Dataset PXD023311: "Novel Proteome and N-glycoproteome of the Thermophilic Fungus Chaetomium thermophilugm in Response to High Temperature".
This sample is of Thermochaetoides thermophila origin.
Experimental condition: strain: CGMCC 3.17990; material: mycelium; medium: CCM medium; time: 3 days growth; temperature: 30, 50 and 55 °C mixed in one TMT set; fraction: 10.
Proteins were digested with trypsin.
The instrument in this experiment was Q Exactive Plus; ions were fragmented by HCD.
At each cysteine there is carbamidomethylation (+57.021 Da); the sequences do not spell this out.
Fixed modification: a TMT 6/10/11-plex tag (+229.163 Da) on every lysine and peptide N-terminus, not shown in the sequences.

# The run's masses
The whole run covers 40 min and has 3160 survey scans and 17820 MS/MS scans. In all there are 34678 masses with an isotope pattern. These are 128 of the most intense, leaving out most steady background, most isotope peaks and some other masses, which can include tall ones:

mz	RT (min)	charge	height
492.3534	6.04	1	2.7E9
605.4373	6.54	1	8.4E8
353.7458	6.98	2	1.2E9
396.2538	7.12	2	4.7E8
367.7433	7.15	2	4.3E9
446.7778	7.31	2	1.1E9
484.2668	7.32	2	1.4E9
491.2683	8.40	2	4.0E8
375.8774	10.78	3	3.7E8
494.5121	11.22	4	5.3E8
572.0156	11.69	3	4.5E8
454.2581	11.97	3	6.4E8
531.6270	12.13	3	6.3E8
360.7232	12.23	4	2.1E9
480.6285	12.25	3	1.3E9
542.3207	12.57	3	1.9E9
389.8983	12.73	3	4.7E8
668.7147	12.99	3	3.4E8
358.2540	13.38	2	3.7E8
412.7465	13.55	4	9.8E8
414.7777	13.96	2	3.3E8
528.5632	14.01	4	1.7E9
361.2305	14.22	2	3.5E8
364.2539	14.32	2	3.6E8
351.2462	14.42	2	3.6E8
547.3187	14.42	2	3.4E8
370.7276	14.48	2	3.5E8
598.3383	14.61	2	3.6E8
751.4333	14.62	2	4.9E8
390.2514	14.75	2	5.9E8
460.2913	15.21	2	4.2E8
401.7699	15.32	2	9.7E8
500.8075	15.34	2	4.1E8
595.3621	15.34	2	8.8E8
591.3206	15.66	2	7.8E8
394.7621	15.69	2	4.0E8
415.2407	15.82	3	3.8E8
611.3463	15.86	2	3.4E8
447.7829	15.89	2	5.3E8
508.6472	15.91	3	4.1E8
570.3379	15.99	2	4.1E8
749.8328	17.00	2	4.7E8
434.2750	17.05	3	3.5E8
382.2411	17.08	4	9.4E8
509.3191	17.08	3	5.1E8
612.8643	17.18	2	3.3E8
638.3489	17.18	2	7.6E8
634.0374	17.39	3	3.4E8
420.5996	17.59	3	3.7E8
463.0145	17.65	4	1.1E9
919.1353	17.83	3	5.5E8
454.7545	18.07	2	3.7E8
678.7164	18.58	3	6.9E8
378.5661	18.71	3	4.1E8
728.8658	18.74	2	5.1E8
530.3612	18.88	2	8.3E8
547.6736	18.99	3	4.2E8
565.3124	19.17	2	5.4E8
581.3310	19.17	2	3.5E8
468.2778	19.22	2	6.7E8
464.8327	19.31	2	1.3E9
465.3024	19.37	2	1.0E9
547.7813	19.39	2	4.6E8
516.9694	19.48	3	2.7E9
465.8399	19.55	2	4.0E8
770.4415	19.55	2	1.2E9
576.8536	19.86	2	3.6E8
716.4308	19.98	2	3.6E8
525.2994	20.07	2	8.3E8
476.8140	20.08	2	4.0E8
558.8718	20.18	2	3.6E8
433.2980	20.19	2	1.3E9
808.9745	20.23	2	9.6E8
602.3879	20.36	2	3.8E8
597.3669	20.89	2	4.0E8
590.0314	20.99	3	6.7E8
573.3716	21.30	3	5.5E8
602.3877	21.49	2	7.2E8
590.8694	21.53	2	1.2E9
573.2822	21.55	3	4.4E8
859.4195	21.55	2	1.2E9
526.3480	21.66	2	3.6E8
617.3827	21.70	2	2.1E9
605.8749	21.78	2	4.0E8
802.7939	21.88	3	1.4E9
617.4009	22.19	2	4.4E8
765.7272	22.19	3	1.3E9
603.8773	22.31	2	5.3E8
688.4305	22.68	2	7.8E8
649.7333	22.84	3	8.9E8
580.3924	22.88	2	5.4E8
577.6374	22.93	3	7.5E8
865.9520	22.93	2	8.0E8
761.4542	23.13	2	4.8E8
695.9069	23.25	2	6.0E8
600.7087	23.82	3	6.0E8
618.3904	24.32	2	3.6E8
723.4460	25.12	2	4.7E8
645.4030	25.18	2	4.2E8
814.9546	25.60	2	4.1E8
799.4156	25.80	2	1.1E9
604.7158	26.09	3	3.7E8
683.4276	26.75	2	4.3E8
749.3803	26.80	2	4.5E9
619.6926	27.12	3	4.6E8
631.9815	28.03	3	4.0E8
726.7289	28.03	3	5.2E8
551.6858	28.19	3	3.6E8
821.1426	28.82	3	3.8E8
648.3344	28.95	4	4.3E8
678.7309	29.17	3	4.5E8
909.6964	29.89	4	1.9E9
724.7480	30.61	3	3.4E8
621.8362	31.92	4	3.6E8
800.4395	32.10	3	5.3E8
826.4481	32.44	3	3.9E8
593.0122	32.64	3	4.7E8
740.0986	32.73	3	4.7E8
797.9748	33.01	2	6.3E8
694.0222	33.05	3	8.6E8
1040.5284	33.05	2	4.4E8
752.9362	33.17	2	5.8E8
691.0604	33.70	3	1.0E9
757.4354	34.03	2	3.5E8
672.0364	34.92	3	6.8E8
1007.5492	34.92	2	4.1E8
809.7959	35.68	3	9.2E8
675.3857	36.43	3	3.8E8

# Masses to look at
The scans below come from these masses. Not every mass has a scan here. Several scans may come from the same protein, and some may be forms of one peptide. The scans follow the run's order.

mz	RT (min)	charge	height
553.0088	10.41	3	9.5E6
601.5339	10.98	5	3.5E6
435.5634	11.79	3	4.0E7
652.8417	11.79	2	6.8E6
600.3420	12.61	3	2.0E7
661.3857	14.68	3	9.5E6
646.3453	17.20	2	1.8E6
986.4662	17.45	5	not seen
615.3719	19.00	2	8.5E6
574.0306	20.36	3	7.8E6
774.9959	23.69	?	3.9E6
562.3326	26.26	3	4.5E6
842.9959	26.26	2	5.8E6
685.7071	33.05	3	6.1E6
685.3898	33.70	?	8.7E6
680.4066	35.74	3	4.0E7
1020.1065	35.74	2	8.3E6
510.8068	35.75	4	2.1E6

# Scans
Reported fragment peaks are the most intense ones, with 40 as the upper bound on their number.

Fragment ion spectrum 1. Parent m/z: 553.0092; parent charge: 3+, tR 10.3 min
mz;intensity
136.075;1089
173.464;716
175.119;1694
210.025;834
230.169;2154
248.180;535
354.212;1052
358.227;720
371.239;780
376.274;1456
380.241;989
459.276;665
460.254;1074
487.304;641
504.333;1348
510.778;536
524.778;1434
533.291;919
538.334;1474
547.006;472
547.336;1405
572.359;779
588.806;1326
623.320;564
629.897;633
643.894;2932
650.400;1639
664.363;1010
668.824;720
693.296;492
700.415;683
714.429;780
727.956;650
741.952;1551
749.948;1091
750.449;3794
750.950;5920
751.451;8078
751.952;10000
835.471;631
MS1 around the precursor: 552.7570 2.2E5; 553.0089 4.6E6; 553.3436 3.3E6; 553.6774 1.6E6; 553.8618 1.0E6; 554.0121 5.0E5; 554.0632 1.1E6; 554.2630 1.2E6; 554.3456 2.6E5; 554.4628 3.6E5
Ranking:
#1 QTLQTQKPVR (0.99)
Annotation: y1 at 175.119, cleaved tag at 230.169, y3-17 at 354.212, b1 at 358.227, y3 at 371.239, b2 at 459.276, parent-18(3+) at 547.006, parent-17(3+) at 547.336, b3 at 572.359, b7(2+) at 643.894, y9(2+) at 650.400, b4 at 700.415, b9(2+) at 741.952

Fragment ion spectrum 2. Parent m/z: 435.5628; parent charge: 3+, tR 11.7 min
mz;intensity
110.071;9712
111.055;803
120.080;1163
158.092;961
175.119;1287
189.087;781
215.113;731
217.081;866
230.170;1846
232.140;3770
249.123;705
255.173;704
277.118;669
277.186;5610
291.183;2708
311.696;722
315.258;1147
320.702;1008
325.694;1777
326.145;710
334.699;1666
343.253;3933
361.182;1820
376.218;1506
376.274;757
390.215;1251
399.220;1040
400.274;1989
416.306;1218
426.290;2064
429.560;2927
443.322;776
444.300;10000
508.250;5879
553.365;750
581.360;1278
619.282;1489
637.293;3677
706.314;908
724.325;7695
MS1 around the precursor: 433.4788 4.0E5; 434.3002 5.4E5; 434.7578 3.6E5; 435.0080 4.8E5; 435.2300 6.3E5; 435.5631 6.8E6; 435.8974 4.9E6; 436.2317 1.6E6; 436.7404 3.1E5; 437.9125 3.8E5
Ranking:
#1 LTHSEFEGR (0.99)
Annotation: immonium H at 110.071, immonium F at 120.080, y1-17 at 158.092, y1 at 175.119, int. SE-28 at 189.087, y2-17 at 215.113, int. SE at 217.081, cleaved tag at 230.170, y2 at 232.140, int. EF-28 at 249.123, int. EF at 277.118, b3(2+) at 291.183, a1 at 315.258, b4-18(2+) at 325.694, int. THS at 326.145, b4(2+) at 334.699, b1 at 343.253, y3 at 361.182, b5-18(2+) at 390.215, b5(2+) at 399.220, a2 at 416.306, b2-18 at 426.290, parent-18(3+) at 429.560, b2 at 444.300, y4 at 508.250, a3 at 553.365, b3 at 581.360, y5-18 at 619.282, y5 at 637.293, y6-18 at 706.314, y6 at 724.325

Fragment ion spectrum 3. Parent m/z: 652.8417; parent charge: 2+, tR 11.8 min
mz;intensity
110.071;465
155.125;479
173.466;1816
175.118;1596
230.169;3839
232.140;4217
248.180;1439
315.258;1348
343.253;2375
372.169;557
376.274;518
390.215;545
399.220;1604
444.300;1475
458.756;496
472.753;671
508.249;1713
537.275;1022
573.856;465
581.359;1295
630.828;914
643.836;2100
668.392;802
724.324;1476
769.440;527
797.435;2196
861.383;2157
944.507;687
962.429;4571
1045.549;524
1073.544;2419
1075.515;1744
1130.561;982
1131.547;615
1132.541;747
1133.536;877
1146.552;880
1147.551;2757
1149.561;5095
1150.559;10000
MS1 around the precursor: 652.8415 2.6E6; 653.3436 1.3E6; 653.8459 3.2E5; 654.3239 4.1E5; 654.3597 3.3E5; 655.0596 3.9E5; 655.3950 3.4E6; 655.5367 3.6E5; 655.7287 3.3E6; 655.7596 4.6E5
The same neutral mass as scan 2, at another charge and at about the same time. Shared peaks include scan 2's b1, b2, b3, b5(2+), y1, y2, y4 and y6.
Ranking:
#1 LTHSEFEGR (0.99)
Annotation: immonium H at 110.071, y1 at 175.118, cleaved tag at 230.169, y2 at 232.140, a1 at 315.258, b1 at 343.253, b5-18(2+) at 390.215, b5(2+) at 399.220, b2 at 444.300, b6(2+) at 472.753, y4 at 508.249, b7(2+) at 537.275, b3 at 581.359, parent-18(2+) at 643.836, b4 at 668.392, y6 at 724.324, a5 at 769.440, b5 at 797.435, y7 at 861.383, b6 at 944.507, y8 at 962.429, a7 at 1045.549, b7 at 1073.544, b8 at 1130.561

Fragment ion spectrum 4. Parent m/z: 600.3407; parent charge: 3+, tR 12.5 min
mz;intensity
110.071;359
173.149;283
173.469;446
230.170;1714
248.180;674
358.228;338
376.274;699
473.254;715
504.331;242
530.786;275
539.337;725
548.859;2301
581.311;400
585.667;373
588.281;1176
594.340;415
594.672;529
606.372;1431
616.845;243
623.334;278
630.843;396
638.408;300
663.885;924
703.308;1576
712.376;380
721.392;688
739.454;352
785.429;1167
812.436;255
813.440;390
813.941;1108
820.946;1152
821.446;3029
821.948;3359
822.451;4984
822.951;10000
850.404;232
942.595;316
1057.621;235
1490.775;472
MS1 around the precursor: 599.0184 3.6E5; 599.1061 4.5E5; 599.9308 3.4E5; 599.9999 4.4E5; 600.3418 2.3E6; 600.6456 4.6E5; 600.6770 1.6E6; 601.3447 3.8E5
Ranking:
#1 QDDDKTVYK (0.99)
Annotation: cleaved tag at 230.170, b1 at 358.228, y1 at 376.274, b2 at 473.254, b5(2+) at 530.786, y2 at 539.337, y5(2+) at 548.859, b6(2+) at 581.311, b3 at 588.281, parent-18(3+) at 594.340, parent-17(3+) at 594.672, y6(2+) at 606.372, b7(2+) at 630.843, y3 at 638.408, y7(2+) at 663.885, b4 at 703.308, b8(2+) at 712.376, y8(2+) at 721.392, y4 at 739.454

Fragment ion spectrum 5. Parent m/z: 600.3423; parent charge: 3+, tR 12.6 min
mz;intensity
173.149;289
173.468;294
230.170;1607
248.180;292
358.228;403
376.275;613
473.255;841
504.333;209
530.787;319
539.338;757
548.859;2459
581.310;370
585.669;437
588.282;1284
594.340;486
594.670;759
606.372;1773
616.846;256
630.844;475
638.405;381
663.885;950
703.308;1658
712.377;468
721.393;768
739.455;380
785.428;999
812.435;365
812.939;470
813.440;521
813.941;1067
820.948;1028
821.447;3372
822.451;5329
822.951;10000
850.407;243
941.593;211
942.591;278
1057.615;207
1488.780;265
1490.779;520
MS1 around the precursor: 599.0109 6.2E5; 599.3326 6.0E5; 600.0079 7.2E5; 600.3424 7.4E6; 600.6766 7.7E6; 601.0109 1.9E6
Same precursor as scan 4 and at about the same time. The peaks in common include that scan's y1, y2, y3, y4, y5(2+), y6(2+), y7(2+) and y8(2+).
Ranking:
#1 QDDDKTVYK (0.99)
Annotation: cleaved tag at 230.170, b1 at 358.228, y1 at 376.275, b2 at 473.255, b5(2+) at 530.787, y2 at 539.338, y5(2+) at 548.859, b6(2+) at 581.310, b3 at 588.282, parent-18(3+) at 594.340, parent-17(3+) at 594.670, y6(2+) at 606.372, b7(2+) at 630.844, y3 at 638.405, y7(2+) at 663.885, b4 at 703.308, b8(2+) at 712.377, y8(2+) at 721.393, y4 at 739.455

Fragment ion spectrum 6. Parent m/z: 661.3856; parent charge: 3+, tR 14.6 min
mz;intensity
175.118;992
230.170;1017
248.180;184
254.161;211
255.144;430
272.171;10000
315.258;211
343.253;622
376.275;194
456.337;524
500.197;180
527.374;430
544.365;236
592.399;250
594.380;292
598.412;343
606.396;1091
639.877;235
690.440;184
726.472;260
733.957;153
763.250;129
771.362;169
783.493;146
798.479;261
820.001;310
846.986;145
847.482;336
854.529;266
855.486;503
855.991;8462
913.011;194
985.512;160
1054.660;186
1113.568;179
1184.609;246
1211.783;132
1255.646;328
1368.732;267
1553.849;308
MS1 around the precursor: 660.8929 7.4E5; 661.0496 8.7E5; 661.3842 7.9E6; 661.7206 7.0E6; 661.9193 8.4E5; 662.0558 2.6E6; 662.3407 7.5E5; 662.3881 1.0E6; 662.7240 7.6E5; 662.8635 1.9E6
Ranking:
#1 LLAAQQKPASEDPR (0.99)
Annotation: y1 at 175.118, cleaved tag at 230.170, y2-18 at 254.161, y2-17 at 255.144, y2 at 272.171, a1 at 315.258, b1 at 343.253, b2 at 456.337, int. PASED at 500.197, b3 at 527.374, b4 at 598.412, b7(2+) at 606.396, b9(2+) at 690.440, b5 at 726.472, b10(2+) at 733.957, y7 at 771.362, b11(2+) at 798.479, b12-18(2+) at 846.986, b12-17(2+) at 847.482, b6 at 854.529, b12(2+) at 855.991, b7 at 1211.783

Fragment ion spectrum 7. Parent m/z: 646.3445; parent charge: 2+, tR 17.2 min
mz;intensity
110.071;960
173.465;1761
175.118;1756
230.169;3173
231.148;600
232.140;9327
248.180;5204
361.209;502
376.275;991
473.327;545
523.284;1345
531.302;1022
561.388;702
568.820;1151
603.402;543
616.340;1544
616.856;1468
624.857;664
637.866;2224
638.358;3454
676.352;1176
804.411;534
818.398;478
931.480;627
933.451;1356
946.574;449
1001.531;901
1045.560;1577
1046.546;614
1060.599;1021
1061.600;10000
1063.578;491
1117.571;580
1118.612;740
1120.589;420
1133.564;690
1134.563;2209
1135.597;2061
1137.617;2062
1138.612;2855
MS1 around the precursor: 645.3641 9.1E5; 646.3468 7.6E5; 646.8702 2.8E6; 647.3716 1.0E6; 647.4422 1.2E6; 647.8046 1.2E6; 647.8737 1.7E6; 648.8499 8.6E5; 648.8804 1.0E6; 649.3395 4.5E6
Ranking:
#1 MLSDQEIAR (0.90)
Annotation: y1 at 175.118, cleaved tag at 230.169, b1 at 361.209, y5 at 616.340, b4 at 676.352, b5 at 804.411, y7 at 818.398, y8 at 931.480, b6 at 933.451, b7 at 1046.546, b8 at 1117.571

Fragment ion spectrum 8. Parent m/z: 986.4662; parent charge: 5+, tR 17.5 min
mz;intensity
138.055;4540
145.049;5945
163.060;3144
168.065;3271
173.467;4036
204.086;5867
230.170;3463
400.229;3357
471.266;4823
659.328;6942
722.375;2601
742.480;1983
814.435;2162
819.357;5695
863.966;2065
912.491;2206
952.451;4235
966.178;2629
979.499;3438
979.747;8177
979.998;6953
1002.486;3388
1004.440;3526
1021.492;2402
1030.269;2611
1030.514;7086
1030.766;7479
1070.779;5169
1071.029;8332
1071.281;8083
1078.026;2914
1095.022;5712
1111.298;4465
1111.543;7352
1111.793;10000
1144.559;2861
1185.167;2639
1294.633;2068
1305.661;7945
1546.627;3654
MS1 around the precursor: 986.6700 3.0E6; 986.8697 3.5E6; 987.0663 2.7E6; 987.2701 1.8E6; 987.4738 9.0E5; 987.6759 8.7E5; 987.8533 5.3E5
Ranking: unknown

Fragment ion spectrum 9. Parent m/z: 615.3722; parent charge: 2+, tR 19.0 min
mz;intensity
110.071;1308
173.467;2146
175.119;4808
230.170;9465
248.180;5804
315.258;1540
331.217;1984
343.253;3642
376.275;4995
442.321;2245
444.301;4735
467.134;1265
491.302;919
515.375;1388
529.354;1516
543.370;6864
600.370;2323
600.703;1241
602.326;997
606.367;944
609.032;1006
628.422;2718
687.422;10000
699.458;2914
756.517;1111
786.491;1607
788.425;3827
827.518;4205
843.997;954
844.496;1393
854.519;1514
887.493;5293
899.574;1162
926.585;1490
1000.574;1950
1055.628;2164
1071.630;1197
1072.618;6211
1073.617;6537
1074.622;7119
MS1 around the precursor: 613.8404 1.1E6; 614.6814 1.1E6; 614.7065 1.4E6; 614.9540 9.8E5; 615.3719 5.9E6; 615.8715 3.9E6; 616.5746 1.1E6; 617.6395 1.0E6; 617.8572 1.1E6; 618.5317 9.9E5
Ranking:
#1 LVSVAQVER (0.99)
Annotation: y1 at 175.119, cleaved tag at 230.170, a1 at 315.258, b1 at 343.253, b2 at 442.321, b3 at 529.354, y5 at 602.326, parent-18(2+) at 606.367, b4 at 628.422, b5 at 699.458, y7 at 788.425, b6 at 827.518, y8 at 887.493, b7 at 926.585, b8 at 1055.628

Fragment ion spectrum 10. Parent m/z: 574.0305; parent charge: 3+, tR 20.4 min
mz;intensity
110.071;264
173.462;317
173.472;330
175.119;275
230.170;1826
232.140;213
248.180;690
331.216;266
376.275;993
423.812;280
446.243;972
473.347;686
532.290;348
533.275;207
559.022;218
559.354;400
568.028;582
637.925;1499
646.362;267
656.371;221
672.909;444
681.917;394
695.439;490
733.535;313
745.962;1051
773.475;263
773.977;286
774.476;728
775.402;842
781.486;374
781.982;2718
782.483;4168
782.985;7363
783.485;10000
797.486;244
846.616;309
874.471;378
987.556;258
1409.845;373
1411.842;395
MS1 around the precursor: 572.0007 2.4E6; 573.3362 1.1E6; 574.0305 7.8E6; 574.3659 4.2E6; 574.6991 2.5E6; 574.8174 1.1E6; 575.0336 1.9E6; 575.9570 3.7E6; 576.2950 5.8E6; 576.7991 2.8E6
Ranking:
#1 TDSLEVLKK (0.99)
Annotation: cleaved tag at 230.170, b1 at 331.216, y1 at 376.275, y3(2+) at 423.812, b2 at 446.243, y4(2+) at 473.347, b3 at 533.275, parent-18(3+) at 568.028, y7(2+) at 637.925, b4 at 646.362, b8(2+) at 672.909, y8(2+) at 695.439, y2 at 733.535, b5 at 775.402, y3 at 846.616, b6 at 874.471, b7 at 987.556

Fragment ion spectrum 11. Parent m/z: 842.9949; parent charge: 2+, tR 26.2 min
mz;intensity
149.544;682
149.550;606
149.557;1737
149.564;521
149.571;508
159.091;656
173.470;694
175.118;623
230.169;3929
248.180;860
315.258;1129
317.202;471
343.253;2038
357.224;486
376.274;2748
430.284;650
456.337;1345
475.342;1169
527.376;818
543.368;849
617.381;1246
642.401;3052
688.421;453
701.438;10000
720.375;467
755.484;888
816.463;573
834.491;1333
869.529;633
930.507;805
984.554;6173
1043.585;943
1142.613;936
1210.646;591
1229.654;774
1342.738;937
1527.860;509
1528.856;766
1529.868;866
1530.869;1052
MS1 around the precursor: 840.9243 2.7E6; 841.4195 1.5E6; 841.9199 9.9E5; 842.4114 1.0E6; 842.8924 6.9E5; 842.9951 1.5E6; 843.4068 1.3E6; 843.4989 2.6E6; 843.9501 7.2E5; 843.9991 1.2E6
Ranking:
#1 ILADINDPEVK (0.99)
Annotation: cleaved tag at 230.169, a1 at 315.258, b1 at 343.253, y1 at 376.274, b2 at 456.337, y2 at 475.342, b3 at 527.376, b4 at 642.401, y4 at 701.438, b5 at 755.484, y5 at 816.463, b6 at 869.529, y6 at 930.507, b7 at 984.554, y7 at 1043.585, b9 at 1210.646, y9 at 1229.654, y10 at 1342.738

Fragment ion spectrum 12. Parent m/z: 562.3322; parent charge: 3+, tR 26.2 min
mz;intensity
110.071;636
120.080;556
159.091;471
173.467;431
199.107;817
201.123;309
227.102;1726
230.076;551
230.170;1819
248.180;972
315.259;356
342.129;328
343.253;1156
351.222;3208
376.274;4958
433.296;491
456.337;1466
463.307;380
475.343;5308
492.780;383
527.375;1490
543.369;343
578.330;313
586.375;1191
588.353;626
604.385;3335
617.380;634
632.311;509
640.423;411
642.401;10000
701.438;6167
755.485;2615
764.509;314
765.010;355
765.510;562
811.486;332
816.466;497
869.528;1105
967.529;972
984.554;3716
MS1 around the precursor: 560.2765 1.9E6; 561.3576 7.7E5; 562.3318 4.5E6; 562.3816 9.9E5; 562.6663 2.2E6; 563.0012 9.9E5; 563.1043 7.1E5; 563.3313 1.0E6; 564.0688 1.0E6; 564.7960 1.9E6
The same neutral mass as scan 11, in a different charge state and at about the same time. Shared peaks include that scan's b4, b5, b6, b7, y1, y2, y4 and y5.
Ranking:
#1 ILADINDPEVK (0.99)
Annotation: int. PE-28 at 199.107, int. PE at 227.102, int. ND at 230.076, cleaved tag at 230.170, a1 at 315.259, int. DPE at 342.129, b1 at 343.253, y4(2+) at 351.222, y1 at 376.274, b2 at 456.337, y2 at 475.343, b3 at 527.375, y3-18 at 586.375, y3 at 604.385, b4 at 642.401, y4 at 701.438, b5 at 755.485, y5 at 816.466, b6 at 869.528, b7-17 at 967.529, b7 at 984.554

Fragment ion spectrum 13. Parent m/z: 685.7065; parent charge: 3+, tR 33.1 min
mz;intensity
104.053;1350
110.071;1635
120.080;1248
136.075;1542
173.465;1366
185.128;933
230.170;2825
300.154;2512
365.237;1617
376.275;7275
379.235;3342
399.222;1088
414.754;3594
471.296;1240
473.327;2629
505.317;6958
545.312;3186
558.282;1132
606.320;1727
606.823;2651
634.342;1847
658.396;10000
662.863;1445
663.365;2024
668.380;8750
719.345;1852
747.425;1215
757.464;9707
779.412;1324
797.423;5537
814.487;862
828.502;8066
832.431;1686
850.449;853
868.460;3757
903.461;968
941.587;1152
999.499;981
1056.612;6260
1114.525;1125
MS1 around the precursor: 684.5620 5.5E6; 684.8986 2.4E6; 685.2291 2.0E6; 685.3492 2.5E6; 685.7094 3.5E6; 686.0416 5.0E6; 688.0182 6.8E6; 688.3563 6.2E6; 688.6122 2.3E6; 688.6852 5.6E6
Ranking:
#1 ESVIVALDMAEYEK (0.99)
Annotation: immonium M at 104.053, immonium Y at 136.075, int. AL at 185.128, cleaved tag at 230.170, int. ALD at 300.154, y1 at 376.275, int. VALD at 399.222, y2 at 505.317, b3 at 545.312, b4 at 658.396, y3 at 668.380, b5 at 757.464, y4-18 at 779.412, y4 at 797.423, b6 at 828.502, y5-18 at 850.449, y5 at 868.460, b7 at 941.587, y6 at 999.499, b8 at 1056.612, y7 at 1114.525

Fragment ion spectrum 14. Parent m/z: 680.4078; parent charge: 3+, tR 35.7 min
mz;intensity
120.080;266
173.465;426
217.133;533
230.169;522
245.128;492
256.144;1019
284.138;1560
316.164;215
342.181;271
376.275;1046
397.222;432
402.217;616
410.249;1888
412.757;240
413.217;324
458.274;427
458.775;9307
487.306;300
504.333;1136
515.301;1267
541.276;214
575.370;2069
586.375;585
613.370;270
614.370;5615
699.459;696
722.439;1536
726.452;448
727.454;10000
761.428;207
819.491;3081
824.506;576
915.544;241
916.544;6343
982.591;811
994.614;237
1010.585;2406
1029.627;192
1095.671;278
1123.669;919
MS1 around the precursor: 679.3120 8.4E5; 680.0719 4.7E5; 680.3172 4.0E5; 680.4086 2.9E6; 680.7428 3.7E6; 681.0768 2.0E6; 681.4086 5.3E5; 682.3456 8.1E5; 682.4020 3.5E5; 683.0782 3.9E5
Ranking:
#1 GDLVIPWLPPFAQK (0.99)
Annotation: immonium F at 120.080, int. PF-28 at 217.133, cleaved tag at 230.169, int. PF at 245.128, int. PW-28 at 256.144, int. PW at 284.138, int. PFA at 316.164, int. PPF at 342.181, y1 at 376.275, int. IPW at 397.222, b2 at 402.217, y5(2+) at 410.249, int. PPFA at 413.217, y6(2+) at 458.775, a3 at 487.306, y2 at 504.333, b3 at 515.301, int. PPFAQ at 541.276, y3 at 575.370, a4 at 586.375, b4 at 614.370, a5 at 699.459, y4 at 722.439, b5 at 727.454, y5 at 819.491, b6 at 824.506, y6 at 916.544, a7 at 982.591, b7 at 1010.585, y7 at 1029.627, a8 at 1095.671, b8 at 1123.669

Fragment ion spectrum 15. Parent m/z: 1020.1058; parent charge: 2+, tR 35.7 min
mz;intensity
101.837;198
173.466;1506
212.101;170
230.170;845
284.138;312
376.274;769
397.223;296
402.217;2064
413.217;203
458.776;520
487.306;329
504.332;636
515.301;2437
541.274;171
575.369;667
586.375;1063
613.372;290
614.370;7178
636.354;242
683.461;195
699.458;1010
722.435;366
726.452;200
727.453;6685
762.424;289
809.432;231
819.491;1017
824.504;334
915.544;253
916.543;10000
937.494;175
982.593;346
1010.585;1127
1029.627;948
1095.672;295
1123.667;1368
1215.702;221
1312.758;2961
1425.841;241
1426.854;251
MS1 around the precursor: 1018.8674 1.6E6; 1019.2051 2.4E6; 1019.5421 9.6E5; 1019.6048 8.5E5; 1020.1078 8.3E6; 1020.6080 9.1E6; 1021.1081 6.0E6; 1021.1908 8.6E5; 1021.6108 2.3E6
The same neutral mass as scan 14, in a different charge state and at about the same time. Shared peaks include scan 14's b8, y1, y2, y3, y4, y5, y6 and y7.
Ranking:
#1 GDLVIPWLPPFAQK (0.99)
Annotation: cleaved tag at 230.170, int. PW at 284.138, y1 at 376.274, int. IPW at 397.223, b2 at 402.217, int. PPFA at 413.217, a3 at 487.306, y2 at 504.332, b3 at 515.301, int. PPFAQ at 541.274, y3 at 575.369, a4 at 586.375, b4 at 614.370, a5 at 699.458, y4 at 722.435, b5 at 727.453, y5 at 819.491, b6 at 824.504, y6 at 916.543, a7 at 982.593, b7 at 1010.585, y7 at 1029.627, a8 at 1095.672, b8 at 1123.667, y8 at 1215.702, y9 at 1312.758, y10 at 1425.841, y10 iso1 at 1426.854

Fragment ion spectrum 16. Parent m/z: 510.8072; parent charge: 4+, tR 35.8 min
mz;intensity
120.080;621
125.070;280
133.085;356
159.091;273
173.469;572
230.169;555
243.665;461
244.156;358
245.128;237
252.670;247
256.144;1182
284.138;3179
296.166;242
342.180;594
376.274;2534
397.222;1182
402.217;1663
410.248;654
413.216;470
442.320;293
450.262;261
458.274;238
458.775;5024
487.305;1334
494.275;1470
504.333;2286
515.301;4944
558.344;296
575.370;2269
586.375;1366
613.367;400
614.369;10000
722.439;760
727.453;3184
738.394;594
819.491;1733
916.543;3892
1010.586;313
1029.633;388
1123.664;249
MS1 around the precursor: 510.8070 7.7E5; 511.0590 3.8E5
Ranking:
#1 GDLVIPWLPPFAQK via the M+1 peak (0.99)
Annotation: immonium F at 120.080, immonium W at 159.091, cleaved tag at 230.169, y2-17(2+) at 244.156, int. PF at 245.128, y2(2+) at 252.670, int. PW-28 at 256.144, int. PW at 284.138, int. PPF at 342.180, y1 at 376.274, int. IPW at 397.222, b2 at 402.217, y5(2+) at 410.248, int. PPFA at 413.216, y6-17(2+) at 450.262, y6(2+) at 458.775, a3 at 487.305, int. PWLP at 494.275, y2 at 504.333, b3 at 515.301, y3-17 at 558.344, y3 at 575.370, a4 at 586.375, b4 at 614.369, y4 at 722.439, b5 at 727.453, int. PWLPPF at 738.394, y5 at 819.491, y6 at 916.543, b7 at 1010.586, y7 at 1029.633, b8 at 1123.664

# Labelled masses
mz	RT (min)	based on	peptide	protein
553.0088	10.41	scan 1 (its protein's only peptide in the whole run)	QTLQTQKPVR	Methyltransferase-like protein (G0SAM8) (rests on one peptide)
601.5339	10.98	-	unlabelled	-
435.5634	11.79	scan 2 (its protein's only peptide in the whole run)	LTHSEFEGR	Peptidase S8/S53 domain-containing protein (G0SAU7) (rests on one peptide)
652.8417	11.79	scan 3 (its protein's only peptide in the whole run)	LTHSEFEGR	Peptidase S8/S53 domain-containing protein (G0SAU7) (rests on one peptide)
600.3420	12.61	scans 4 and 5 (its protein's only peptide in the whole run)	QDDDKTVYK	ADF-H domain-containing protein (G0S3W1) (rests on one peptide)
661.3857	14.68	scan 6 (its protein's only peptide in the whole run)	LLAAQQKPASEDPR	Putative transcription initiation factor (G0SA94) (rests on one peptide)
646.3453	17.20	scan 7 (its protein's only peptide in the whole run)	MLSDQEIAR	C3H1-type domain-containing protein (G0S2Y3) (rests on one peptide)
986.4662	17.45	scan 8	unlabelled	-
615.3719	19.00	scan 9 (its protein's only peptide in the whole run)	LVSVAQVER	Synthetase-like protein (G0S4D3) (rests on one peptide)
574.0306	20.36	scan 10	TDSLEVLKK	LIA1
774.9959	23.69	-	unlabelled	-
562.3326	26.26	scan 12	ILADINDPEVK	Large ribosomal subunit protein mL38 (G0S7V2)
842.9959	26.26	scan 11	ILADINDPEVK	Large ribosomal subunit protein mL38 (G0S7V2)
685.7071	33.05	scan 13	ESVIVALDMAEYEK	LIA1
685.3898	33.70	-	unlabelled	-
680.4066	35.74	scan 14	GDLVIPWLPPFAQK	Large ribosomal subunit protein mL38 (G0S7V2)
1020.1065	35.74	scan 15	GDLVIPWLPPFAQK	Large ribosomal subunit protein mL38 (G0S7V2)
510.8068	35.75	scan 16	GDLVIPWLPPFAQK via the M+1 peak	Large ribosomal subunit protein mL38 (G0S7V2)

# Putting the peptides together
- Scans 10 and 13: 2 peptides of Deoxyhypusine hydroxylase (LIA1, G0S556, Chaetomium thermophilum). These scans cover residues 114-122 and 301-314 of its 328 residues.
- Scans 11, 12, 14, 15 and 16: 2 peptides of Large ribosomal subunit protein mL38 (CTHT_0028920, G0S7V2, Chaetomium thermophilum). These scans cover residues 181-191 and 364-377 of its 499 residues.